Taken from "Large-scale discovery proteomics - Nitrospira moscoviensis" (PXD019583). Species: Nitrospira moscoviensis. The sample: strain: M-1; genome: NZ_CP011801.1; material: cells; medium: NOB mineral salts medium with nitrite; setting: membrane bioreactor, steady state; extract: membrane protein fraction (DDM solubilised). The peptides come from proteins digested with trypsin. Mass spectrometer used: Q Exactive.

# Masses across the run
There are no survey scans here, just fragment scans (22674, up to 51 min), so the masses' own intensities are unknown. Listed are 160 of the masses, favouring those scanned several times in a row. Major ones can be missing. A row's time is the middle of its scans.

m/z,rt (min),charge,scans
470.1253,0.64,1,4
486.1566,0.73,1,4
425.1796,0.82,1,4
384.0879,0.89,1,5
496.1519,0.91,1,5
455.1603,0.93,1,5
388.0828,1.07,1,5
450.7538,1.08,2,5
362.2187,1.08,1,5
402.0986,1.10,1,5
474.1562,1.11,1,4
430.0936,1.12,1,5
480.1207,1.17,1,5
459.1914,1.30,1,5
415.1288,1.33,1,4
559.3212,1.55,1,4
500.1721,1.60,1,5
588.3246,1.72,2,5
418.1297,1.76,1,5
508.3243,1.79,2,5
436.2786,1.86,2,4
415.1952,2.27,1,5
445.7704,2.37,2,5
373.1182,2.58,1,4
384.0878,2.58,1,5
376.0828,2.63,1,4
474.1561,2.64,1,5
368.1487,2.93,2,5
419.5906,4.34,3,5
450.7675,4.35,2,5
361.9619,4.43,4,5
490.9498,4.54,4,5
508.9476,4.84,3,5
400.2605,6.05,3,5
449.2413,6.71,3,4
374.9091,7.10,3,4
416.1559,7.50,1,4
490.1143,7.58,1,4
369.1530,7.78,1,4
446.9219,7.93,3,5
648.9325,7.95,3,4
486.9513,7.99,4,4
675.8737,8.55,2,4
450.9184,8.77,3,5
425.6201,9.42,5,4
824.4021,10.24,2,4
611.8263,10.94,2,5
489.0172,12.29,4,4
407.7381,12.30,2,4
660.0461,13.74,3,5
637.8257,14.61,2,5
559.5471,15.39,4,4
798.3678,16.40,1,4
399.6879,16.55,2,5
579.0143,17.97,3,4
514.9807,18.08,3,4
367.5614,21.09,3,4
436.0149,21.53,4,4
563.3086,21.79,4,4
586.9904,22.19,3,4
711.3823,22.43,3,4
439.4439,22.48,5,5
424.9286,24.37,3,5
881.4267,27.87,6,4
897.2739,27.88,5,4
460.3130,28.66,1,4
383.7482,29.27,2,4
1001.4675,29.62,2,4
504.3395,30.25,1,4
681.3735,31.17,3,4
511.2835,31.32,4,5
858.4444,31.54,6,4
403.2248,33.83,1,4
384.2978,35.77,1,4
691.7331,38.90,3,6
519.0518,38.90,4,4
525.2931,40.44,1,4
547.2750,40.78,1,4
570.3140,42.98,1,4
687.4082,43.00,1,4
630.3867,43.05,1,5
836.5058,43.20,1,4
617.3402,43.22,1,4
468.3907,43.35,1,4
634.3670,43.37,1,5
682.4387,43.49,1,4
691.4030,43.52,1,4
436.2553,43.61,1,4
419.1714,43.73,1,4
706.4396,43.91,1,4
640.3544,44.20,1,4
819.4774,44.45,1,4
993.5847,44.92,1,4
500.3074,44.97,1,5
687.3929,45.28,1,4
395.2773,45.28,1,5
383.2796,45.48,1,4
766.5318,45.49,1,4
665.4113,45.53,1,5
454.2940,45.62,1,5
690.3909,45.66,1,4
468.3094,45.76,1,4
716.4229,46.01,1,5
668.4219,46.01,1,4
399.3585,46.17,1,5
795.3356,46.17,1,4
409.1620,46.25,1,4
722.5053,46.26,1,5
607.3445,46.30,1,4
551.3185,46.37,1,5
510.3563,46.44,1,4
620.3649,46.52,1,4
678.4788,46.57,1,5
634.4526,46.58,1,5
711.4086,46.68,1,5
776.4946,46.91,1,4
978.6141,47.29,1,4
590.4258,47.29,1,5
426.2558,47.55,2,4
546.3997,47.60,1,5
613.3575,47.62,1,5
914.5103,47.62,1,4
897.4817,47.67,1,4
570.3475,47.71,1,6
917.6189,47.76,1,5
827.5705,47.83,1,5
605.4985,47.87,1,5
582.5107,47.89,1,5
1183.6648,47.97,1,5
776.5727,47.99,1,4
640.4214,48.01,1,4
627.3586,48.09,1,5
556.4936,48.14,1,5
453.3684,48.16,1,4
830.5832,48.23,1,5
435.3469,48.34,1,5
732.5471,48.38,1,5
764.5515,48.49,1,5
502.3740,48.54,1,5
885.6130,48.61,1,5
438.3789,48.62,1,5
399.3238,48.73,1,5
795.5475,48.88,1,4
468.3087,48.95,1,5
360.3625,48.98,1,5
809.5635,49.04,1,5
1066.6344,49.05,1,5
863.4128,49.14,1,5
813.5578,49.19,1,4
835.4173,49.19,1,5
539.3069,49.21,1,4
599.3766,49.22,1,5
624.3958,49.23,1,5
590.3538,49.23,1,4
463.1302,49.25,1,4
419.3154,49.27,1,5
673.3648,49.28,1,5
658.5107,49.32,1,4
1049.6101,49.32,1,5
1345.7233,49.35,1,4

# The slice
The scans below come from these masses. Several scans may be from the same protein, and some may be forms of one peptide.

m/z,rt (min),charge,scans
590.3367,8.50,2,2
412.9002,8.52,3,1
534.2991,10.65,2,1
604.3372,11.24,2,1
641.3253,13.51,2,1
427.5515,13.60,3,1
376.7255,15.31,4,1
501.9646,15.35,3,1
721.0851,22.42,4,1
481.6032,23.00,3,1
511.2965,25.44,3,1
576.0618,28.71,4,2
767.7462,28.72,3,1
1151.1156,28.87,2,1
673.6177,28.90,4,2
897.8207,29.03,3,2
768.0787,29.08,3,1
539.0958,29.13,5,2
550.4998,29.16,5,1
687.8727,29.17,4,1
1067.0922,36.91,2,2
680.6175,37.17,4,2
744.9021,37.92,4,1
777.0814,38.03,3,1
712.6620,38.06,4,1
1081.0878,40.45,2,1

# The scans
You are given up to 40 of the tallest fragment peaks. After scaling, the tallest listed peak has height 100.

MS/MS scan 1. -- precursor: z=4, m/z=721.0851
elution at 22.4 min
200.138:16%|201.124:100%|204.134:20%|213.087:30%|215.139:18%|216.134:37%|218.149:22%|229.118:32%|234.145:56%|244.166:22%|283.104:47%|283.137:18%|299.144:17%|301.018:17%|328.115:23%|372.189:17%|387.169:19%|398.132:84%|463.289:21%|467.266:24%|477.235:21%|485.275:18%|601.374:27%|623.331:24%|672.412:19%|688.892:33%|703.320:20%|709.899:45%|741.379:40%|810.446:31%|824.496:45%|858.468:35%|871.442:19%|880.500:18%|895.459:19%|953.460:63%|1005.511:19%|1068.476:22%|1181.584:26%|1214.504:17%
Putative peptide: EGNDLWHEM[Oxidation]QESKVIDPDDYTKSK via the M+1 peak, probability 90%
Protein: ATP synthase subunit beta (atpD, A0A0K2G7Z8)
Assigned peaks: 234.145 is y2, 463.289 is y4, 741.379 is y6, 953.460 is y8, 477.235 is y8^2+, 216.134 is y2-18, 283.104 is b3-18, 398.132 is b4-18, 328.115 is DPD internal

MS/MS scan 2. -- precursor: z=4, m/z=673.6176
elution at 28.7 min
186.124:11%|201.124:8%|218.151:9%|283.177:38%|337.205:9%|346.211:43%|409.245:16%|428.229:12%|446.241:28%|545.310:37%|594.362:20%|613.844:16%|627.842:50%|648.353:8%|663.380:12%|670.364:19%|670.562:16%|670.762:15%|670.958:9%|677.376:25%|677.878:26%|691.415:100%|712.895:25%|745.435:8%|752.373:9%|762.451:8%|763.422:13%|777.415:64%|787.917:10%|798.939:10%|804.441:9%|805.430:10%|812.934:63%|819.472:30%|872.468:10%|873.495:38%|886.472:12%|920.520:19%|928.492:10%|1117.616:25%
Putative peptide: IQRFLSQPFHVAEAFTGAPGKYVK, probability 99%
Protein: ATP synthase subunit beta (atpD, A0A0K2G7Z8)
Assigned peaks: 409.245 is y3, 594.362 is y5, 691.415 is y6, 346.211 is y6^2+, 762.451 is y7, 819.472 is y8, 920.520 is y9, 787.917 is y15^2+, 745.435 is b6, 873.495 is b7, 1117.616 is b9, 627.842 is b10^2+, 677.376 is b11^2+, 712.895 is b12^2+, 777.415 is b13^2+, 812.934 is b14^2+, 886.472 is b15^2+, 186.124 is GK internal, 201.124 is LS internal, 283.177 is PGK internal, 446.241 is PGKY internal, 545.310 is PGKYV internal, 677.878 is b11^2+ M+1

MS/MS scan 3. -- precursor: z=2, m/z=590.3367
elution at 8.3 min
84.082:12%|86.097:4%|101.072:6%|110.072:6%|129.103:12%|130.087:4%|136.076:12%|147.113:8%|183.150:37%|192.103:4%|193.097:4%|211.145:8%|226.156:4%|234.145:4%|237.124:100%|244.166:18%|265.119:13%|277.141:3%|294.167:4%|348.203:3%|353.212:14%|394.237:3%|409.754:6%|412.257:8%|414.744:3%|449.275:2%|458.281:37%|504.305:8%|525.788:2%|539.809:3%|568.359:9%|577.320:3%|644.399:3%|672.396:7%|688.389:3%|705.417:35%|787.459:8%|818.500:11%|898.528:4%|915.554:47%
Putative peptide: TYPIHRPAPK, probability 99%
Protein: ATP synthase subunit beta (atpD, A0A0K2G7Z8)
Assigned peaks: 147.113 is y1, 244.166 is y2, 412.257 is y4, 568.359 is y5, 705.417 is y6, 353.212 is y6^2+, 818.500 is y7, 409.754 is y7^2+, 915.554 is y8, 458.281 is y8^2+, 539.809 is y9^2+, 265.119 is b2, 129.103 is y1-18, 130.087 is y1-17, 226.156 is y2-18, 688.389 is y6-17, 898.528 is y8-17, 237.124 is a2, 183.150 is PI-28 internal, 211.145 is PI internal, 294.167 is HR internal, 348.203 is PIH internal, 504.305 is PIHR internal, 672.396 is PIHRPA internal, 84.082 is imm(K-17), 86.097 is imm(L/I), 110.072 is imm(H), 136.076 is imm(Y)

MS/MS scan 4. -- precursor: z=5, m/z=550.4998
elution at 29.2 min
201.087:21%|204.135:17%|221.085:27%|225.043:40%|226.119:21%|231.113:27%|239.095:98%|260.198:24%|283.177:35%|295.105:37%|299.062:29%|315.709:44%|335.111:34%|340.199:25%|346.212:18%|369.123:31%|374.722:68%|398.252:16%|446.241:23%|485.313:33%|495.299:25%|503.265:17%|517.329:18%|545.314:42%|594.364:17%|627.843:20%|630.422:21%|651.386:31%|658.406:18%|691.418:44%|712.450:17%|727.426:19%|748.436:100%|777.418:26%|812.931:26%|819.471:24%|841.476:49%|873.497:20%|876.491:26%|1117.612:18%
Putative peptide: IQRFLSQPFHVAEAFTGAPGK[Carbamidomethyl]YVK, probability 50%; IQRFLSQPFHVAEAFTGAPGKYVK[Carbamidomethyl], probability 20%
The site of the modification is ambiguous.
Protein: ATP synthase subunit beta (atpD, A0A0K2G7Z8), if the peptide is right
Assigned peaks, taking the likeliest candidate: 594.364 is y4, 651.386 is y5, 748.436 is y6, 374.722 is y6^2+, 819.471 is y7, 876.491 is y8, 398.252 is b3, 545.314 is b4, 658.406 is b5, 873.497 is b7, 1117.612 is b9, 627.843 is b10^2+, 777.418 is b13^2+, 812.931 is b14^2+, 727.426 is b6-18, 517.329 is a4, 226.119 is GAP internal, 340.199 is PGK[Carbamidomethyl] internal, 503.265 is PGK[Carbamidomethyl]Y internal

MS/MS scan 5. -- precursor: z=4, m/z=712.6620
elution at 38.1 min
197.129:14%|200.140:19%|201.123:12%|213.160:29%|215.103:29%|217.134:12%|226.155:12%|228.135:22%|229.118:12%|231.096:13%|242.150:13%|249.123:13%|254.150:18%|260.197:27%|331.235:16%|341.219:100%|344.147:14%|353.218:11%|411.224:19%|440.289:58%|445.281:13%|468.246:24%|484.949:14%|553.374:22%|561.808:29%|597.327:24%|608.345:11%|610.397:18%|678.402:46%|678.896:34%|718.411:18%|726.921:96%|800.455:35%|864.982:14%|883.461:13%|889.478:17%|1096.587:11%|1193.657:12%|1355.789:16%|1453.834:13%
Putative peptide: VIQVIGPVVDVEFPPGRLPNIYNALK, probability 99%
Protein: ATP synthase subunit beta (atpD, A0A0K2G7Z8)
Assigned peaks: 260.197 is y2, 331.235 is y3, 445.281 is y4, 608.345 is y5, 1355.789 is y12, 678.402 is y12^2+, 726.921 is y13^2+, 484.949 is y13^3+, 800.455 is y14^2+, 864.982 is y15^2+, 213.160 is b2, 341.219 is b3, 440.289 is b4, 553.374 is b5, 610.397 is b6, 718.411 is y13-17^2+, 1193.657 is b22-17^2+, 197.129 is PV internal, 200.140 is QV-28 internal, 201.123 is VE-28 internal, 215.103 is VD internal, 228.135 is QV internal, 229.118 is VE internal, 242.150 is IQ internal, 254.150 is GPV internal, 344.147 is DVE internal, 353.218 is GPVV internal, 411.224 is PVVD internal

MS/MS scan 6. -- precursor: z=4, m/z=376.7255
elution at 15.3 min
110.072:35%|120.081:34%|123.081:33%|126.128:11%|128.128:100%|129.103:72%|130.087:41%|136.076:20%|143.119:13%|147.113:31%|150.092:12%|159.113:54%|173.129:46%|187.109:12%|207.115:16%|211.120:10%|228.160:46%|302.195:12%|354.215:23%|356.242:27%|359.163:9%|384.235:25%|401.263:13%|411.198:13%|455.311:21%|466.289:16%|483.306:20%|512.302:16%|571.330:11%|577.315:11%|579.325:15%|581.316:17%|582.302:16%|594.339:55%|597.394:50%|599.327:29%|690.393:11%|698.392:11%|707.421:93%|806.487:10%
Putative peptide: VARGVQSVLQRYK, probability 99%
Protein: ATP synthase subunit beta (atpD, A0A0K2G7Z8)
Assigned peaks: 147.113 is y1, 594.339 is y4, 707.421 is y5, 354.215 is y5^2+, 806.487 is y6, 384.235 is b4, 483.306 is b5, 698.392 is b7, 129.103 is y1-18, 130.087 is y1-17, 577.315 is y4-17, 690.393 is y5-17, 143.119 is a2, 356.242 is a4, 455.311 is a5, 136.076 is imm(Y)

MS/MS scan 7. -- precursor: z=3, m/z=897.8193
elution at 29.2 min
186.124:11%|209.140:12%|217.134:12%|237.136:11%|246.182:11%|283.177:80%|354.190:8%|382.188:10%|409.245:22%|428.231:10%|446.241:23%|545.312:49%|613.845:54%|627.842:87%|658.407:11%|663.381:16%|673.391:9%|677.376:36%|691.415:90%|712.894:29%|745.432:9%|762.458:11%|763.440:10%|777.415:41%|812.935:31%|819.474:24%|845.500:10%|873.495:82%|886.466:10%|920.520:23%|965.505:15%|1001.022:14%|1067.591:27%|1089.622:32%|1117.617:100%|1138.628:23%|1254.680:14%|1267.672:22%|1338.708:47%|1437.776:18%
The same neutral mass as scan 2, in a different charge state and at about the same time. Recurring here: that scan's b13^2+, b14^2+, b15^2+, y3, y6, y7, y8 and y9.
Putative peptide: IQRFLSQPFHVAEAFTGAPGKYVK, probability 99%
Protein: ATP synthase subunit beta (atpD, A0A0K2G7Z8)
Assigned peaks: 246.182 is y2, 409.245 is y3, 691.415 is y6, 762.458 is y7, 819.474 is y8, 920.520 is y9, 1067.591 is y10, 1138.628 is y11, 1267.672 is y12, 1338.708 is y13, 1437.776 is y14, 658.407 is b5, 745.432 is b6, 873.495 is b7, 1117.617 is b9, 1254.680 is b10, 627.842 is b10^2+, 677.376 is b11^2+, 712.894 is b12^2+, 777.415 is b13^2+, 812.935 is b14^2+, 886.466 is b15^2+, 965.505 is b17^2+, 1001.022 is b18^2+, 845.500 is a7, 1089.622 is a9, 186.124 is GK internal, 209.140 is HV-28 internal, 237.136 is HV internal, 283.177 is PGK internal, 382.188 is PFH internal, 446.241 is PGKY internal, 545.312 is PGKYV internal

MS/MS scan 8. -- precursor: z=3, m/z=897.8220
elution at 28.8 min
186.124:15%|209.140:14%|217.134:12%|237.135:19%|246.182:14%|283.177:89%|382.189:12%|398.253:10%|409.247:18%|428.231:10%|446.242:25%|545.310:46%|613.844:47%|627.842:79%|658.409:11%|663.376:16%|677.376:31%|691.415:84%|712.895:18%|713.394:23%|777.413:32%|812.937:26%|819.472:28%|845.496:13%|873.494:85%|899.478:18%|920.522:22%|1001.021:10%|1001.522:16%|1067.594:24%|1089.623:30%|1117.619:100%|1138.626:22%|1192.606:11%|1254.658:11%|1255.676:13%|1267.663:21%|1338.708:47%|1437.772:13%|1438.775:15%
The same neutral mass as scan 2, at another charge and at about the same time. The peaks in common include scan 2's b11^2+, b12^2+, b13^2+, b14^2+, y3, y6, y8 and y9.
Putative peptide: IQRFLSQPFHVAEAFTGAPGKYVK, probability 99%
Protein: ATP synthase subunit beta (atpD, A0A0K2G7Z8)
Assigned peaks: 246.182 is y2, 409.247 is y3, 691.415 is y6, 819.472 is y8, 920.522 is y9, 1067.594 is y10, 1138.626 is y11, 1267.663 is y12, 1338.708 is y13, 1437.772 is y14, 398.253 is b3, 658.409 is b5, 873.494 is b7, 1117.619 is b9, 627.842 is b10^2+, 677.376 is b11^2+, 712.895 is b12^2+, 777.413 is b13^2+, 812.937 is b14^2+, 1001.021 is b18^2+, 845.496 is a7, 1089.623 is a9, 186.124 is GK internal, 209.140 is HV-28 internal, 237.135 is HV internal, 283.177 is PGK internal, 382.189 is PFH internal, 446.242 is PGKY internal, 545.310 is PGKYV internal, 713.394 is b12^2+ M+1, 1001.522 is b18^2+ M+1, 1438.775 is y14 M+1

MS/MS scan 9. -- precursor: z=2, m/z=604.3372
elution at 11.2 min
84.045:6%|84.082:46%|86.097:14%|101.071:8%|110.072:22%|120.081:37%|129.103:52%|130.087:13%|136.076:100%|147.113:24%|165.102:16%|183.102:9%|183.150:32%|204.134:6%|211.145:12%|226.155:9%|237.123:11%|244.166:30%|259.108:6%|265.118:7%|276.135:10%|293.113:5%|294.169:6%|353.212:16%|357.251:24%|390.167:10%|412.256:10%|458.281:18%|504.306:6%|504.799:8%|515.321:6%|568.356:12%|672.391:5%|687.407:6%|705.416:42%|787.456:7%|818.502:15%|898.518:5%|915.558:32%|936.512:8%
Compared with scan 3, this peptide measures about 28.00 Da heavier. The peaks in common include that scan's y2, y4, y5, y6, y6^2+, y7, y8 and y8^2+. Shifted by that mass: scan 3's b2 to 293.113.
Putative peptide: [Formyl]-TYPIHRPAPK, probability 85%
Protein: ATP synthase subunit beta (atpD, A0A0K2G7Z8)
Assigned peaks: 147.113 is y1, 244.166 is y2, 412.256 is y4, 568.356 is y5, 705.416 is y6, 353.212 is y6^2+, 818.502 is y7, 915.558 is y8, 458.281 is y8^2+, 293.113 is b2, 390.167 is b3, 129.103 is y1-18, 130.087 is y1-17, 226.155 is y2-18, 265.118 is a2, 183.150 is PI-28 internal, 211.145 is PI internal, 294.169 is HR internal, 504.306 is PIHR internal, 672.391 is PIHRPA internal, 84.082 is imm(K-17), 86.097 is imm(L/I), 110.072 is imm(H), 136.076 is imm(Y)

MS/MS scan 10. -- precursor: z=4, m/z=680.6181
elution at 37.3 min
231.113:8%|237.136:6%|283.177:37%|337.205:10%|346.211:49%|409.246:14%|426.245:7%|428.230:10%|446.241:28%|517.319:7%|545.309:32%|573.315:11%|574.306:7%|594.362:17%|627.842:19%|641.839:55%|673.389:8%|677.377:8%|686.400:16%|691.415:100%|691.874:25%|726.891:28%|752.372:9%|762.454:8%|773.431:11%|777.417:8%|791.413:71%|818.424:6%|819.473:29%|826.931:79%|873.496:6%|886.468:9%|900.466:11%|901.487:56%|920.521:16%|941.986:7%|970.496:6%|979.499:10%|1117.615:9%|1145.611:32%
Relative to scan 8, the neutral mass is about 28.00 Da heavier. The peaks in common include that scan's y3, y6, y8 and y9. Moved by the same mass, divided by the ion's charge: that scan's b3 to 426.245, b5 to 686.400, b7 to 901.487, b9 to 1145.611, b10^2+ to 641.839.
Putative peptide: [Formyl]-IQRFLSQPFHVAEAFTGAPGKYVK, probability 85%
Protein: ATP synthase subunit beta (atpD, A0A0K2G7Z8)
Assigned peaks: 409.246 is y3, 594.362 is y5, 691.415 is y6, 346.211 is y6^2+, 762.454 is y7, 819.473 is y8, 920.521 is y9, 574.306 is y21^4+, 426.245 is b3, 573.315 is b4, 686.400 is b5, 773.431 is b6, 901.487 is b7, 1145.611 is b9, 641.839 is b10^2+, 428.230 is b10^3+, 726.891 is b12^2+, 791.413 is b13^2+, 826.931 is b14^2+, 900.466 is b15^2+, 979.499 is b17^2+, 818.424 is b14-17^2+, 941.986 is b16-18^2+, 970.496 is b17-18^2+, 873.496 is a7, 1117.615 is a9, 237.136 is HV internal, 283.177 is PGK internal, 446.241 is PGKY internal, 545.309 is PGKYV internal

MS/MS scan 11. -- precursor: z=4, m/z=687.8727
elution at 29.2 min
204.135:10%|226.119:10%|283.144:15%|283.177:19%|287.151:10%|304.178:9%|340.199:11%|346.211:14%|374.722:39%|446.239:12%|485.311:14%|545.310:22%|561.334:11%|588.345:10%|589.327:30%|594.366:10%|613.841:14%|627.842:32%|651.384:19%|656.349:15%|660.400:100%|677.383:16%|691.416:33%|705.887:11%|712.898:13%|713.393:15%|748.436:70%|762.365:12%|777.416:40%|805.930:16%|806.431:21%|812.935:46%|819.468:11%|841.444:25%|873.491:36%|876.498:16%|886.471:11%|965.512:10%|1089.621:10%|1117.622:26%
Putative peptide: IQRFLSQPFHVAEAFTGAPGK[Carbamidomethyl]YVK, probability 50%; IQRFLSQPFHVAEAFTGAPGKYVK[Carbamidomethyl], probability 20%
The site of the modification is ambiguous.
Protein: ATP synthase subunit beta (atpD, A0A0K2G7Z8), if the peptide is right
Assigned peaks, taking the likeliest candidate: 594.366 is y4, 651.384 is y5, 748.436 is y6, 374.722 is y6^2+, 819.468 is y7, 876.498 is y8, 545.310 is b4, 873.491 is b7, 1117.622 is b9, 627.842 is b10^2+, 677.383 is b11^2+, 712.898 is b12^2+, 777.416 is b13^2+, 812.935 is b14^2+, 886.471 is b15^2+, 965.512 is b17^2+, 589.327 is y11-18^2+, 1089.621 is a9, 226.119 is QP internal, 304.178 is RF internal, 340.199 is PGK[Carbamidomethyl] internal, 713.393 is b12^2+ M+1

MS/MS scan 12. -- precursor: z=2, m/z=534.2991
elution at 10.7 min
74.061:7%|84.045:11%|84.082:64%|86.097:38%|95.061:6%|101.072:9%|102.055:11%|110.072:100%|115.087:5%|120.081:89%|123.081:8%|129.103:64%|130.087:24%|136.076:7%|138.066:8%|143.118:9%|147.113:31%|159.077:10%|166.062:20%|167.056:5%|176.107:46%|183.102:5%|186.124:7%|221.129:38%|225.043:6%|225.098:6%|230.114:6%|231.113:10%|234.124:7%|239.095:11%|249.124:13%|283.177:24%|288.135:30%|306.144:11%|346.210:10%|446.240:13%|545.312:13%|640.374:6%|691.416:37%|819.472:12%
Relative to scan 2, the neutral mass is about 1623.86 Da lighter. Shared peaks include scan 2's y6, y6^2+ and y8.
Putative peptide: FTGAPGKYVK, probability 75%
Protein: ATP synthase subunit beta (atpD, A0A0K2G7Z8), if the peptide is right
Assigned peaks: 147.113 is y1, 691.416 is y6, 346.210 is y6^2+, 819.472 is y8, 249.124 is b2, 306.144 is b3, 129.103 is y1-18, 130.087 is y1-17, 231.113 is b2-18, 288.135 is b3-18, 221.129 is a2, 230.114 is TGA internal, 283.177 is PGK internal, 446.240 is PGKY internal, 545.312 is PGKYV internal, 74.061 is imm(T), 84.082 is imm(K-17), 120.081 is imm(F), 136.076 is imm(Y)

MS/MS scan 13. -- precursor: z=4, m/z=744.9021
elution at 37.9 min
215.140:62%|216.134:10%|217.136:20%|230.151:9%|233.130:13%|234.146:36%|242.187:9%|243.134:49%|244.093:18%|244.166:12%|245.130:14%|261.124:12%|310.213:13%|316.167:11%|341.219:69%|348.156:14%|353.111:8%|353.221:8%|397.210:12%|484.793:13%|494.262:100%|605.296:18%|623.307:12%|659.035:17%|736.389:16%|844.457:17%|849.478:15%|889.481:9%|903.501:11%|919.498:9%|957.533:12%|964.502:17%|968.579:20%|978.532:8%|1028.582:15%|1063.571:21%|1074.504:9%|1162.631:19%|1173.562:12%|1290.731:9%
Putative peptide: LEDQETKTEVLETGIKVVDLLEPYSK, probability 99%
Protein: ATP synthase subunit beta (atpD, A0A0K2G7Z8)
Assigned peaks: 234.146 is y2, 397.210 is y3, 494.262 is y4, 623.307 is y5, 736.389 is y6, 849.478 is y7, 964.502 is y8, 1063.571 is y9, 1162.631 is y10, 1290.731 is y11, 243.134 is b2, 1074.504 is b9, 1173.562 is b10, 216.134 is y2-18, 605.296 is y5-18, 215.140 is a2, 230.151 is TK internal, 233.130 is PY-28 internal, 242.187 is IK internal, 244.093 is DQ internal, 261.124 is PY internal, 348.156 is PYS internal

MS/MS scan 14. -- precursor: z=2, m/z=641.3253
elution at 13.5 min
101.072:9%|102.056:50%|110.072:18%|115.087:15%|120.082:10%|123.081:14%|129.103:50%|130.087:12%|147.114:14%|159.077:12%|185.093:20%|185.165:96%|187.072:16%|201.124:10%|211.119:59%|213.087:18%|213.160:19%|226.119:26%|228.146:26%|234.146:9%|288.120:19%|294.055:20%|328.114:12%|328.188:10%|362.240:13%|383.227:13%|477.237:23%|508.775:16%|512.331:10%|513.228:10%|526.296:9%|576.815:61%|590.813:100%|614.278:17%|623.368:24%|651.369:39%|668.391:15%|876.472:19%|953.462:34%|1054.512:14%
Putative peptide: VIDPDDYTKSK via the M+1 peak, probability 99%
Protein: ATP synthase subunit beta (atpD, A0A0K2G7Z8)
Assigned peaks: 147.114 is y1, 234.146 is y2, 362.240 is y3, 953.462 is y8, 477.237 is y8^2+, 213.160 is b2, 328.188 is b3, 129.103 is y1-18, 130.087 is y1-17, 185.165 is a2, 328.114 is DPD internal

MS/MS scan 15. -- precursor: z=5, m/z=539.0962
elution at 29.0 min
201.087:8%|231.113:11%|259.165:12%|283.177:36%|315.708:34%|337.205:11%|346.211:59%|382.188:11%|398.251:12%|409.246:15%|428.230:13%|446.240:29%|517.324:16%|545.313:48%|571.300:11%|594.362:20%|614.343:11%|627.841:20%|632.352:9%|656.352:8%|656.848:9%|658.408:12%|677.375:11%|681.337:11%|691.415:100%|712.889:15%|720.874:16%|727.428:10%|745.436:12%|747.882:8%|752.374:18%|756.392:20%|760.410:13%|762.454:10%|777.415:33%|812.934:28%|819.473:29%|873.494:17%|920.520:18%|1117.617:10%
The same neutral mass as scan 8, at another charge and at about the same time. Shared peaks include scan 8's b11^2+, b12^2+, b13^2+, b14^2+, y3, y6, y8 and y9.
Putative peptide: IQRFLSQPFHVAEAFTGAPGKYVK, probability 99%
Protein: ATP synthase subunit beta (atpD, A0A0K2G7Z8)
Assigned peaks: 409.246 is y3, 594.362 is y5, 691.415 is y6, 346.211 is y6^2+, 762.454 is y7, 819.473 is y8, 920.520 is y9, 398.251 is b3, 658.408 is b5, 745.436 is b6, 873.494 is b7, 1117.617 is b9, 627.841 is b10^2+, 677.375 is b11^2+, 712.889 is b12^2+, 777.415 is b13^2+, 812.934 is b14^2+, 727.428 is b6-18, 201.087 is AE internal, 283.177 is PGK internal, 382.188 is PFH internal, 446.240 is PGKY internal, 545.313 is PGKYV internal, 681.337 is PFHVAE internal

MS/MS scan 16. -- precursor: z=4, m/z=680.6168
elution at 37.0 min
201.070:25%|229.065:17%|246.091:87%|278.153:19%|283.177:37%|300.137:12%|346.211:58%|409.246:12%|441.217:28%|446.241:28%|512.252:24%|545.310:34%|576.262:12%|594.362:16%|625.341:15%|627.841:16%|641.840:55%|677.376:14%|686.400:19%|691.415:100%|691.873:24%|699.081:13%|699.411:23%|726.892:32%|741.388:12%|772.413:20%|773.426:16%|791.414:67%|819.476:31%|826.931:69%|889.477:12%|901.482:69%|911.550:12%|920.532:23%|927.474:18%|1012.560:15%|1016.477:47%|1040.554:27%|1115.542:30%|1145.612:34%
The same precursor as scan 10 and at about the same time. Recurring here: that scan's b12^2+, b13^2+, b14^2+, y3, y5, y6, y6^2+ and y8.
Putative peptide: [Formyl]-IQRFLSQPFHVAEAFTGAPGKYVK, probability 70%
Protein: ATP synthase subunit beta (atpD, A0A0K2G7Z8), if the peptide is right
Assigned peaks: 409.246 is y3, 594.362 is y5, 691.415 is y6, 346.211 is y6^2+, 819.476 is y8, 686.400 is b5, 773.426 is b6, 901.482 is b7, 1145.612 is b9, 641.840 is b10^2+, 726.892 is b12^2+, 791.414 is b13^2+, 826.931 is b14^2+, 278.153 is b4-18^2+, 283.177 is PGK internal, 446.241 is PGKY internal, 545.310 is PGKYV internal

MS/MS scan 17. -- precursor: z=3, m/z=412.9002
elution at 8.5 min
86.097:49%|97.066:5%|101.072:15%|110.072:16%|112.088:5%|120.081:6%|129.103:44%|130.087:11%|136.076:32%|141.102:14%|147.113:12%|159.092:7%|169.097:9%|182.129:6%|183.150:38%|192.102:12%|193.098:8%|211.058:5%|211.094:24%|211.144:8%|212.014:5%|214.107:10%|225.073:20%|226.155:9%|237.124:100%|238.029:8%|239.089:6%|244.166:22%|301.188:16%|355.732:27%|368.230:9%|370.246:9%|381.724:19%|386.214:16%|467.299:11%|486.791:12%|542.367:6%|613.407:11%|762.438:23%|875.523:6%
Relative to scan 3, the neutral mass is about 57.02 Da heavier. Shared peaks include scan 3's y1 and y2. Moved by the same mass, divided by the ion's charge: that scan's y6 to 762.438, y6^2+ to 381.724, y7 to 875.523, y8^2+ to 486.791.
Putative peptide: TYPIH[Carbamidomethyl]RPAPK, probability 70%
Protein: ATP synthase subunit beta (atpD, A0A0K2G7Z8), if the peptide is right
Assigned peaks: 147.113 is y1, 244.166 is y2, 762.438 is y6, 381.724 is y6^2+, 875.523 is y7, 486.791 is y8^2+, 129.103 is y1-18, 130.087 is y1-17, 226.155 is y2-18, 237.124 is a2, 141.102 is PA-28 internal, 169.097 is PA internal, 183.150 is PI-28 internal, 211.144 is PI internal, 86.097 is imm(L/I), 110.072 is imm(H), 112.088 is imm(R-17), 136.076 is imm(Y)

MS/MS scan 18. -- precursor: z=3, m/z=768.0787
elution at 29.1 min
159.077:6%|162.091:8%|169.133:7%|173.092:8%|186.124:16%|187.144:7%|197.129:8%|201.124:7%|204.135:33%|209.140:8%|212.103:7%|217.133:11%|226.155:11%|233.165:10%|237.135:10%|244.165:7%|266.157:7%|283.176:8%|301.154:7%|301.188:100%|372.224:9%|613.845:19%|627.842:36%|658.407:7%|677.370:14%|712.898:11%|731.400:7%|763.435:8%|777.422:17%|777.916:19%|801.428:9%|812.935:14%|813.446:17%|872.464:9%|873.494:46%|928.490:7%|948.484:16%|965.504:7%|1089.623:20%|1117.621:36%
Putative peptide: IQRFLSQPFHVAEAFTGAPGK via the M+1 peak, probability 99%
Protein: ATP synthase subunit beta (atpD, A0A0K2G7Z8)
Assigned peaks: 204.135 is y2, 301.188 is y3, 372.224 is y4, 677.370 is y7, 948.484 is y10, 658.407 is b5, 873.494 is b7, 1117.621 is b9, 627.842 is b10^2+, 712.898 is b12^2+, 777.422 is b13^2+, 812.935 is b14^2+, 965.504 is b17^2+, 186.124 is y2-18, 283.176 is y3-18, 928.490 is b16-17^2+, 1089.623 is a9, 159.077 is TG internal, 201.124 is LS internal, 209.140 is HV-28 internal, 237.135 is HV internal, 777.916 is b13^2+ M+1

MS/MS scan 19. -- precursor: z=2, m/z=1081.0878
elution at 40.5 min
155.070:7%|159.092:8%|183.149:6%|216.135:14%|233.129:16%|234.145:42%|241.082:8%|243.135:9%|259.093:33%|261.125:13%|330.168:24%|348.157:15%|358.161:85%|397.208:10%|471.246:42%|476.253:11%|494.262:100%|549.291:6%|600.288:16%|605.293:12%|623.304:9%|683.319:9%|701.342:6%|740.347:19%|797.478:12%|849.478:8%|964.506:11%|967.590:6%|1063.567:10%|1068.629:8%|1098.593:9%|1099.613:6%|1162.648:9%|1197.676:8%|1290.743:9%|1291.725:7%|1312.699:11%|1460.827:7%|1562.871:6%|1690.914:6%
Against scan 13, this peptide measures about 815.42 Da lighter. Shared peaks include that scan's y3, y4, y5, y7, y8, y9, y10 and y11. Shifted by that mass: scan 13's b9 to 259.093 (b2 here).
Putative peptide: [Formyl]-TEVLETGIKVVDLLEPYSK, probability 90%
Protein: ATP synthase subunit beta (atpD, A0A0K2G7Z8)
Assigned peaks: 234.145 is y2, 397.208 is y3, 494.262 is y4, 623.304 is y5, 849.478 is y7, 964.506 is y8, 1063.567 is y9, 1162.648 is y10, 1290.743 is y11, 1460.827 is y13, 1690.914 is y15, 259.093 is b2, 358.161 is b3, 471.246 is b4, 600.288 is b5, 701.342 is b6, 1098.593 is b10, 1197.676 is b11, 1312.699 is b12, 216.135 is y2-18, 476.253 is y4-18, 605.293 is y5-18, 241.082 is b2-18, 683.319 is b6-18, 740.347 is b7-18, 330.168 is a3, 233.129 is PY-28 internal, 243.135 is LE internal, 261.125 is PY internal, 348.157 is PYS internal

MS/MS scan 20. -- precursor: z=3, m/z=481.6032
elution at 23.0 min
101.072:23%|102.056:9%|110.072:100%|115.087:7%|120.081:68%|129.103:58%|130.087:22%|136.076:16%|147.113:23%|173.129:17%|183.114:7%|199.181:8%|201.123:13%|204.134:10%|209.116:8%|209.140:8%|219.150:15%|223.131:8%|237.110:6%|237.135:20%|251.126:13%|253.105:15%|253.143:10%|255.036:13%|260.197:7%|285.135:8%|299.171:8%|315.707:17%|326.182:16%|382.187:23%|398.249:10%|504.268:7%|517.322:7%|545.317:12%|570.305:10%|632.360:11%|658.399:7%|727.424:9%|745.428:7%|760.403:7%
Compared with scan 15, the neutral mass is about 1248.66 Da lighter. The peaks in common include that scan's b3, b5 and b6.
Putative peptide: IQRFLSQPFHVA, probability 90%
Protein: ATP synthase subunit beta (atpD, A0A0K2G7Z8)
Assigned peaks: 326.182 is y3, 570.305 is y5, 398.249 is b3, 545.317 is b4, 658.399 is b5, 745.428 is b6, 727.424 is b6-18, 517.322 is a4, 382.187 is PFH internal, 101.072 is imm(Q), 110.072 is imm(H), 120.081 is imm(F)

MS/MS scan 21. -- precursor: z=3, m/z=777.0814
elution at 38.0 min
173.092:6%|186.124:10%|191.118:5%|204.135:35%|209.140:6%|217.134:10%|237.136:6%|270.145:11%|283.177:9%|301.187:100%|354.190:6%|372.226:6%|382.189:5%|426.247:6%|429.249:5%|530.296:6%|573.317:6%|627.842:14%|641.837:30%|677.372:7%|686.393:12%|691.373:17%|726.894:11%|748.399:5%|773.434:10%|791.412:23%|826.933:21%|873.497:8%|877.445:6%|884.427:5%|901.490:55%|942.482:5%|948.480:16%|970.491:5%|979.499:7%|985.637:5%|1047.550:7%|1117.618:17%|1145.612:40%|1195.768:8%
Compared with scan 10, the neutral mass is about 390.22 Da lighter. Recurring here: that scan's b6, b7, b9, b10^2+, b12^2+, b13^2+, b14^2+ and b17^2+. Shifted by that mass: scan 10's y5 to 204.135 (y2 here), y6 to 301.187 (y3 here), y7 to 372.226 (y4 here), y8 to 429.249 (y5 here), y9 to 530.296 (y6 here).
Putative peptide: [Formyl]-IQRFLSQPFHVAEAFTGAPGK, probability 85%
Protein: ATP synthase subunit beta (atpD, A0A0K2G7Z8)
Assigned peaks: 204.135 is y2, 301.187 is y3, 372.226 is y4, 429.249 is y5, 530.296 is y6, 677.372 is y7, 748.399 is y8, 877.445 is y9, 948.480 is y10, 1047.550 is y11, 270.145 is b2, 426.247 is b3, 573.317 is b4, 686.393 is b5, 773.434 is b6, 901.490 is b7, 1145.612 is b9, 641.837 is b10^2+, 691.373 is b11^2+, 726.894 is b12^2+, 791.412 is b13^2+, 826.933 is b14^2+, 979.499 is b17^2+, 186.124 is y2-18, 283.177 is y3-18, 942.482 is b16-17^2+, 970.491 is b17-18^2+, 873.497 is a7, 1117.618 is a9, 209.140 is HV-28 internal, 237.136 is HV internal, 382.189 is PFH internal

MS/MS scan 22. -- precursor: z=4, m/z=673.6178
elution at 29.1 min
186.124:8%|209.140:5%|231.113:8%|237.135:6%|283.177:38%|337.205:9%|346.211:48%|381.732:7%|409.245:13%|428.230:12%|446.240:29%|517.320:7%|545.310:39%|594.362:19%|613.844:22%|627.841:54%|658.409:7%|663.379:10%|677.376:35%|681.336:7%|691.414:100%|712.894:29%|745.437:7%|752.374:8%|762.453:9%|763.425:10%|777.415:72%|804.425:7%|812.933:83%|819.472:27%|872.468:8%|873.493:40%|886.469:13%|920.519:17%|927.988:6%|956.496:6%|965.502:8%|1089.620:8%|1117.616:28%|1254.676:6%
Same precursor as scan 2 and at about the same time. Recurring here: that scan's b15^2+, y3, y5, y6, y6^2+, y7, y8 and y9.
Putative peptide: IQRFLSQPFHVAEAFTGAPGKYVK, probability 99%
Protein: ATP synthase subunit beta (atpD, A0A0K2G7Z8)
Assigned peaks: 409.245 is y3, 594.362 is y5, 691.414 is y6, 346.211 is y6^2+, 762.453 is y7, 381.732 is y7^2+, 819.472 is y8, 920.519 is y9, 658.409 is b5, 745.437 is b6, 873.493 is b7, 1117.616 is b9, 1254.676 is b10, 627.841 is b10^2+, 677.376 is b11^2+, 712.894 is b12^2+, 777.415 is b13^2+, 812.933 is b14^2+, 886.469 is b15^2+, 965.502 is b17^2+, 804.425 is b14-17^2+, 927.988 is b16-18^2+, 956.496 is b17-18^2+, 1089.620 is a9, 186.124 is GK internal, 209.140 is HV-28 internal, 237.135 is HV internal, 283.177 is PGK internal, 446.240 is PGKY internal, 545.310 is PGKYV internal, 681.336 is PFHVAE internal

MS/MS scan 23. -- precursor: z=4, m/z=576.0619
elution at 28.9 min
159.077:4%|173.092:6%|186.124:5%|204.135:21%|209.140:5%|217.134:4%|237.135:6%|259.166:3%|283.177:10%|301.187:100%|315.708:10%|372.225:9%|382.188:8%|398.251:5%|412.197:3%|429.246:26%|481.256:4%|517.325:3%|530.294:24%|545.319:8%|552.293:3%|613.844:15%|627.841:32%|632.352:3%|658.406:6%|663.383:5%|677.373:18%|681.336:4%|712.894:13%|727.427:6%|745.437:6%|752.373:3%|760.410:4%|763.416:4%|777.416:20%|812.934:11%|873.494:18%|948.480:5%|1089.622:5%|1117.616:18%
Against scan 21, the neutral mass is about 28.00 Da lighter. The peaks in common include that scan's y2, y3, y4, y5, y6 and y10. Moved by the same mass: that scan's b3 to 398.251, b4 to 545.319, b6 to 745.437, b7 to 873.494, b9 to 1117.616.
Putative peptide: IQRFLSQPFHVAEAFTGAPGK, probability 99%
Protein: ATP synthase subunit beta (atpD, A0A0K2G7Z8)
Assigned peaks: 204.135 is y2, 301.187 is y3, 372.225 is y4, 429.246 is y5, 530.294 is y6, 948.480 is y10, 398.251 is b3, 545.319 is b4, 658.406 is b5, 745.437 is b6, 873.494 is b7, 1117.616 is b9, 627.841 is b10^2+, 712.894 is b12^2+, 777.416 is b13^2+, 812.934 is b14^2+, 186.124 is y2-18, 283.177 is y3-18, 727.427 is b6-18, 517.325 is a4, 1089.622 is a9, 159.077 is TG internal, 209.140 is HV-28 internal, 237.135 is HV internal, 382.188 is PFH internal, 481.256 is PFHV internal, 552.293 is PFHVA internal, 681.336 is PFHVAE internal

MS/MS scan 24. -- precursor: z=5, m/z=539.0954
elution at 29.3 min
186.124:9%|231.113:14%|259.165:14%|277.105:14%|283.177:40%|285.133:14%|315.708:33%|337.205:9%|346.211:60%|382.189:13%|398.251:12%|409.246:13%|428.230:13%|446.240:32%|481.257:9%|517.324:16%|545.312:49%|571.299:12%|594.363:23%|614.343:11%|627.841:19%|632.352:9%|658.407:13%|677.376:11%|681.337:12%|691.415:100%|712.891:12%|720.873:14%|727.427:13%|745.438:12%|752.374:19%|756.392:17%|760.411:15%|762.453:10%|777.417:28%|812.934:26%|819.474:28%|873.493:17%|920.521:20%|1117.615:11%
Same neutral mass as scan 2, at another charge. Shared peaks include that scan's b14^2+, y3, y5, y6, y6^2+, y7, y8 and y9.
Putative peptide: IQRFLSQPFHVAEAFTGAPGKYVK, probability 99%
Protein: ATP synthase subunit beta (atpD, A0A0K2G7Z8)
Assigned peaks: 409.246 is y3, 594.363 is y5, 691.415 is y6, 346.211 is y6^2+, 762.453 is y7, 819.474 is y8, 920.521 is y9, 398.251 is b3, 658.407 is b5, 745.438 is b6, 873.493 is b7, 1117.615 is b9, 627.841 is b10^2+, 677.376 is b11^2+, 712.891 is b12^2+, 777.417 is b13^2+, 812.934 is b14^2+, 727.427 is b6-18, 186.124 is GK internal, 283.177 is PGK internal, 285.133 is FH internal, 382.189 is PFH internal, 446.240 is PGKY internal, 481.257 is PFHV internal, 545.312 is PGKYV internal, 681.337 is PFHVAE internal

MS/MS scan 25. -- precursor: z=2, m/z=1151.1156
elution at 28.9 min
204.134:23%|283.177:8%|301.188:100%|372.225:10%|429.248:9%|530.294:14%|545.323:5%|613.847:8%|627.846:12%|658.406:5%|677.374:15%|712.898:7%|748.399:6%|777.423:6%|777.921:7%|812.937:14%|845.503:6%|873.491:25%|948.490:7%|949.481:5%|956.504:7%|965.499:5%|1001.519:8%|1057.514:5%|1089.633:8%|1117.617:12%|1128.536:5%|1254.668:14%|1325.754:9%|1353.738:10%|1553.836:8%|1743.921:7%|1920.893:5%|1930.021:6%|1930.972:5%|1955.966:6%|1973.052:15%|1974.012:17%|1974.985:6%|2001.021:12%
Same neutral mass as scan 23, at another charge and at about the same time. Recurring here: scan 23's b13^2+, b14^2+, y2, y3, y4, y5, y6 and y10.
Putative peptide: IQRFLSQPFHVAEAFTGAPGK, probability 99%
Protein: ATP synthase subunit beta (atpD, A0A0K2G7Z8)
Assigned peaks: 204.134 is y2, 301.188 is y3, 372.225 is y4, 429.248 is y5, 530.294 is y6, 677.374 is y7, 748.399 is y8, 948.490 is y10, 545.323 is b4, 658.406 is b5, 873.491 is b7, 1117.617 is b9, 1254.668 is b10, 627.846 is b10^2+, 1353.738 is b11, 712.898 is b12^2+, 1553.836 is b13, 777.423 is b13^2+, 812.937 is b14^2+, 1930.021 is b17, 965.499 is b17^2+, 2001.021 is b18, 283.177 is y3-18, 956.504 is b17-18^2+, 845.503 is a7, 1325.754 is a11, 1973.052 is a18, 777.921 is b13^2+ M+1

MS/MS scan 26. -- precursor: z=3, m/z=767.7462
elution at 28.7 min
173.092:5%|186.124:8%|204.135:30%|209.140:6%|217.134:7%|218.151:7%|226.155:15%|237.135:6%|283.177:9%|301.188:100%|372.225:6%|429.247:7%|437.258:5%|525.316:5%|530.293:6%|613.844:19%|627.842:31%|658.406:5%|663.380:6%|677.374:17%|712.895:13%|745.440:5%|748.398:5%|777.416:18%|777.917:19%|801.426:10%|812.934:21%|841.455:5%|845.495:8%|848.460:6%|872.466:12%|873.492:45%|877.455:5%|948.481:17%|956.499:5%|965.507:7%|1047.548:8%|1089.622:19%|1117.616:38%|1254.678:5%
The same neutral mass as scan 25, in a different charge state and at about the same time. Shared peaks include that scan's b17^2+, y2, y3, y4, y5, y6, y8 and y10.
Putative peptide: IQRFLSQPFHVAEAFTGAPGK, probability 99%
Protein: ATP synthase subunit beta (atpD, A0A0K2G7Z8)
Assigned peaks: 204.135 is y2, 301.188 is y3, 372.225 is y4, 429.247 is y5, 530.293 is y6, 748.398 is y8, 948.481 is y10, 1047.548 is y11, 658.406 is b5, 745.440 is b6, 873.492 is b7, 1117.616 is b9, 1254.678 is b10, 627.842 is b10^2+, 712.895 is b12^2+, 777.416 is b13^2+, 812.934 is b14^2+, 965.507 is b17^2+, 186.124 is y2-18, 283.177 is y3-18, 956.499 is b17-18^2+, 845.495 is a7, 1089.622 is a9, 209.140 is HV-28 internal, 237.135 is HV internal, 777.917 is b13^2+ M+1

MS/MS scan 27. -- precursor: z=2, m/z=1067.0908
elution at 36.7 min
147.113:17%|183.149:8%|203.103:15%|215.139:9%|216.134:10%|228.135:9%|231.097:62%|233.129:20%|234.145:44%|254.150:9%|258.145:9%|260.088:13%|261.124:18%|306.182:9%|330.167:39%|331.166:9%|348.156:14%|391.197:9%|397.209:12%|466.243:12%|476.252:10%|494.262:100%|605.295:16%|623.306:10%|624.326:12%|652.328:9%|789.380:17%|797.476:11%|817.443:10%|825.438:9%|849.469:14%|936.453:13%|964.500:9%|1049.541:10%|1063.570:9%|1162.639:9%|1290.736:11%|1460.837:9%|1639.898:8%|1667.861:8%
Against scan 19, this peptide measures about 27.99 Da lighter. Recurring here: scan 19's y4, y5, y7, y8, y9, y10, y11 and y13. Shifted by that mass: scan 19's b2 to 231.097, b3 to 330.167.
Putative peptide: TEVLETGIKVVDLLEPYSK, probability 99%
Protein: ATP synthase subunit beta (atpD, A0A0K2G7Z8)
Assigned peaks: 147.113 is y1, 234.145 is y2, 397.209 is y3, 494.262 is y4, 623.306 is y5, 849.469 is y7, 964.500 is y8, 1063.570 is y9, 1162.639 is y10, 1290.736 is y11, 1460.837 is y13, 231.097 is b2, 330.167 is b3, 216.134 is y2-18, 476.252 is y4-18, 605.295 is y5-18, 825.438 is b8-18, 203.103 is a2, 233.129 is PY-28 internal, 261.124 is PY internal, 348.156 is PYS internal

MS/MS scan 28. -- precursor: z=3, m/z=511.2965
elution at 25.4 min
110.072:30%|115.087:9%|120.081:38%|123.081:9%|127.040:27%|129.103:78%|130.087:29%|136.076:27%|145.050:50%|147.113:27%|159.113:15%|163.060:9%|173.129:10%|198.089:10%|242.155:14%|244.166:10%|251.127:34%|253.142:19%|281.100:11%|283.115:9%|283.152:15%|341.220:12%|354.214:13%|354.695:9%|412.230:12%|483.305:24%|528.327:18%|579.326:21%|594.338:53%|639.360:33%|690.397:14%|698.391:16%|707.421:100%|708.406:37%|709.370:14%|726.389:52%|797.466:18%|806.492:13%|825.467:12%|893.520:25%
Compared with scan 6, this peptide measures about 27.99 Da heavier. Shared peaks include scan 6's y1, y4, y5, y5^2+ and y6. Moved by the same mass: scan 6's b4 to 412.230, b7 to 726.389.
Putative peptide: [Formyl]-VARGVQSVLQRYK, probability 70%
Protein: ATP synthase subunit beta (atpD, A0A0K2G7Z8), if the peptide is right
Assigned peaks: 147.113 is y1, 594.338 is y4, 707.421 is y5, 354.214 is y5^2+, 806.492 is y6, 893.520 is y7, 412.230 is b4, 639.360 is b6, 726.389 is b7, 825.467 is b8, 129.103 is y1-18, 130.087 is y1-17, 690.397 is y5-17, 709.370 is b7-17, 354.695 is b7-18^2+, 698.391 is a7, 797.466 is a8, 341.220 is VLQ internal, 136.076 is imm(Y)

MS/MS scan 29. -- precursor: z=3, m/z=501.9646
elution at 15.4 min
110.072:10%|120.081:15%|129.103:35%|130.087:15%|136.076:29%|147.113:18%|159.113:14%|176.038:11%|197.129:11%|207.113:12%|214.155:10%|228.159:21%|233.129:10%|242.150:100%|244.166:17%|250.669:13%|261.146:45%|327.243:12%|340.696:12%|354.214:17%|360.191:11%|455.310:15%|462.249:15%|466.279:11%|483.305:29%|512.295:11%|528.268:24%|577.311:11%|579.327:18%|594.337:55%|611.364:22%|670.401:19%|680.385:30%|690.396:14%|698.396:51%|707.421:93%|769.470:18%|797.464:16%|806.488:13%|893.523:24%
Same neutral mass as scan 6, at another charge and at about the same time. The peaks in common include scan 6's b5, b7, y1, y4, y5, y5^2+ and y6.
Putative peptide: VARGVQSVLQRYK, probability 99%
Protein: ATP synthase subunit beta (atpD, A0A0K2G7Z8)
Assigned peaks: 147.113 is y1, 466.279 is y3, 594.337 is y4, 707.421 is y5, 354.214 is y5^2+, 806.488 is y6, 893.523 is y7, 483.305 is b5, 611.364 is b6, 698.396 is b7, 797.464 is b8, 129.103 is y1-18, 130.087 is y1-17, 577.311 is y4-17, 690.396 is y5-17, 680.385 is b7-18, 340.696 is b7-18^2+, 455.310 is a5, 670.401 is a7, 769.470 is a8, 214.155 is LQ-28 internal, 242.150 is LQ internal, 136.076 is imm(Y)

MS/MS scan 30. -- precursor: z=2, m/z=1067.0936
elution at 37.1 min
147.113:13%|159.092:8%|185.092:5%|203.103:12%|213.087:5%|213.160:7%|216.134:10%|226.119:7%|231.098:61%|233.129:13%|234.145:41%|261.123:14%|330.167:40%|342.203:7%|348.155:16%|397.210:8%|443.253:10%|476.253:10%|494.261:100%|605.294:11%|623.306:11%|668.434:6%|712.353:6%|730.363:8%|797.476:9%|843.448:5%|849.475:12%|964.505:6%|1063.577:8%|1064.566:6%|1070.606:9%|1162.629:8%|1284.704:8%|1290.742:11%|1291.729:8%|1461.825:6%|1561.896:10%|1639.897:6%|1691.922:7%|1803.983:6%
The same precursor as scan 27 and at about the same time. Shared peaks include scan 27's y3, y4, y5, y7, y8, y9, y10 and y11.
Putative peptide: TEVLETGIKVVDLLEPYSK, probability 99%
Protein: ATP synthase subunit beta (atpD, A0A0K2G7Z8)
Assigned peaks: 147.113 is y1, 234.145 is y2, 397.210 is y3, 494.261 is y4, 623.306 is y5, 849.475 is y7, 964.505 is y8, 1063.577 is y9, 1162.629 is y10, 1290.742 is y11, 1561.896 is y14, 231.098 is b2, 330.167 is b3, 443.253 is b4, 730.363 is b7, 843.448 is b8, 1070.606 is b10, 1284.704 is b12, 1639.897 is b15, 216.134 is y2-18, 476.253 is y4-18, 605.294 is y5-18, 213.087 is b2-18, 712.353 is b7-18, 203.103 is a2, 213.160 is VL internal, 233.129 is PY-28 internal, 261.123 is PY internal, 342.203 is EVL internal, 348.155 is PYS internal

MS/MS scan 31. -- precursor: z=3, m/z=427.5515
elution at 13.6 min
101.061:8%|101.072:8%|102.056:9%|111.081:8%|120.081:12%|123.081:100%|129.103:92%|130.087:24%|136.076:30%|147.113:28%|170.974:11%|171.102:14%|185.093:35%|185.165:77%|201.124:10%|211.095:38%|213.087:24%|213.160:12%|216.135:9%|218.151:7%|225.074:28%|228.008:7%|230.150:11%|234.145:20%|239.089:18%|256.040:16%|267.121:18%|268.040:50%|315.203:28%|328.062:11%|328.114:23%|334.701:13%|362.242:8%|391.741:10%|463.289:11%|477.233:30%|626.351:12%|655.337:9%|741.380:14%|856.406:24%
Putative peptide: VIDPDDYTKSK, probability 99%
Protein: ATP synthase subunit beta (atpD, A0A0K2G7Z8)
Assigned peaks: 147.113 is y1, 234.145 is y2, 362.242 is y3, 463.289 is y4, 626.351 is y5, 741.380 is y6, 856.406 is y7, 477.233 is y8^2+, 213.160 is b2, 129.103 is y1-18, 130.087 is y1-17, 216.135 is y2-18, 185.165 is a2, 328.114 is DPD internal, 136.076 is imm(Y)

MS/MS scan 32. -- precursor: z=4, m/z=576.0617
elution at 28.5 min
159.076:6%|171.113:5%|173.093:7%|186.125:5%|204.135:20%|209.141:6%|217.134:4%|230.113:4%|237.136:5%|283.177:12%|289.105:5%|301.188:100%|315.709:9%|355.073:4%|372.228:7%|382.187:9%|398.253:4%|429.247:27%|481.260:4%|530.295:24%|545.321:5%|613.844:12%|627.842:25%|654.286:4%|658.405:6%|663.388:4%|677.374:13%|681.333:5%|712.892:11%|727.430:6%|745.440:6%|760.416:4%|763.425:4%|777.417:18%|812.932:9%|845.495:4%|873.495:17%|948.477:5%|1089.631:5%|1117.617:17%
Same precursor as scan 23 and at about the same time. Shared peaks include that scan's b13^2+, b14^2+, y2, y3, y4, y5, y6 and y10.
Putative peptide: IQRFLSQPFHVAEAFTGAPGK, probability 99%
Protein: ATP synthase subunit beta (atpD, A0A0K2G7Z8)
Assigned peaks: 204.135 is y2, 301.188 is y3, 372.228 is y4, 429.247 is y5, 530.295 is y6, 948.477 is y10, 398.253 is b3, 545.321 is b4, 658.405 is b5, 745.440 is b6, 873.495 is b7, 1117.617 is b9, 627.842 is b10^2+, 712.892 is b12^2+, 777.417 is b13^2+, 812.932 is b14^2+, 186.125 is y2-18, 283.177 is y3-18, 727.430 is b6-18, 159.076 is TG internal, 171.113 is VA internal, 209.141 is HV-28 internal, 230.113 is TGA internal, 237.136 is HV internal, 382.187 is PFH internal, 481.260 is PFHV internal, 681.333 is PFHVAE internal

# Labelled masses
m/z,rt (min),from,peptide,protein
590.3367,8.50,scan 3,TYPIHRPAPK,atpD
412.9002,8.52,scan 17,TYPIH[Carbamidomethyl]RPAPK (uncertain),"atpD, if the peptide is right"
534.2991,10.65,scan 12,FTGAPGKYVK (uncertain),"atpD, if the peptide is right"
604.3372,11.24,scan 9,[Formyl]-TYPIHRPAPK,atpD
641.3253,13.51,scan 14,VIDPDDYTKSK via the M+1 peak,atpD
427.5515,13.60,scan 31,VIDPDDYTKSK,atpD
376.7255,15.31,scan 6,VARGVQSVLQRYK,atpD
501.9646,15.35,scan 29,VARGVQSVLQRYK,atpD
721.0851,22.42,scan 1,EGNDLWHEM[Oxidation]QESKVIDPDDYTKSK via the M+1 peak,atpD
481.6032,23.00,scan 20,IQRFLSQPFHVA,atpD
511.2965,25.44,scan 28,[Formyl]-VARGVQSVLQRYK (uncertain),"atpD, if the peptide is right"
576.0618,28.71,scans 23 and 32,IQRFLSQPFHVAEAFTGAPGK,atpD
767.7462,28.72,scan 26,IQRFLSQPFHVAEAFTGAPGK,atpD
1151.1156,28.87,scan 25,IQRFLSQPFHVAEAFTGAPGK,atpD
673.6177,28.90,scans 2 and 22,IQRFLSQPFHVAEAFTGAPGKYVK,atpD
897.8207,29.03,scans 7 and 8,IQRFLSQPFHVAEAFTGAPGKYVK,atpD
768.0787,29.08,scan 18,IQRFLSQPFHVAEAFTGAPGK via the M+1 peak,atpD
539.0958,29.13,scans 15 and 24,IQRFLSQPFHVAEAFTGAPGKYVK,atpD
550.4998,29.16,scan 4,IQRFLSQPFHVAEAFTGAPGK[Carbamidomethyl]YVK (only a guess),"atpD, if the peptide is right"
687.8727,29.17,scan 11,IQRFLSQPFHVAEAFTGAPGK[Carbamidomethyl]YVK (only a guess),"atpD, if the peptide is right"
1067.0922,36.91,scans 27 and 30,TEVLETGIKVVDLLEPYSK,atpD
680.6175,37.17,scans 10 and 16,[Formyl]-IQRFLSQPFHVAEAFTGAPGKYVK,atpD
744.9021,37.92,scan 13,LEDQETKTEVLETGIKVVDLLEPYSK,atpD
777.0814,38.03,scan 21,[Formyl]-IQRFLSQPFHVAEAFTGAPGK,atpD
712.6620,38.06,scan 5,VIQVIGPVVDVEFPPGRLPNIYNALK,atpD
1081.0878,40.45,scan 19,[Formyl]-TEVLETGIKVVDLLEPYSK,atpD

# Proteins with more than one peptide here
- Scans 1, 2, 3, 5, 6, 7, 8, 9, 10, 13, 14, 15, 18, 19, 20, 21, 22, 23, 24, 25, 26, 27, 29, 30, 31 and 32: 10 peptides of ATP synthase subunit beta (atpD, A0A0K2G7Z8). These scans cover residues 6-31, 115-150, 194-217, 373-385 and 413-436 of its 480 residues. Scans 4, 11, 12, 16, 17 and 28 may belong here too.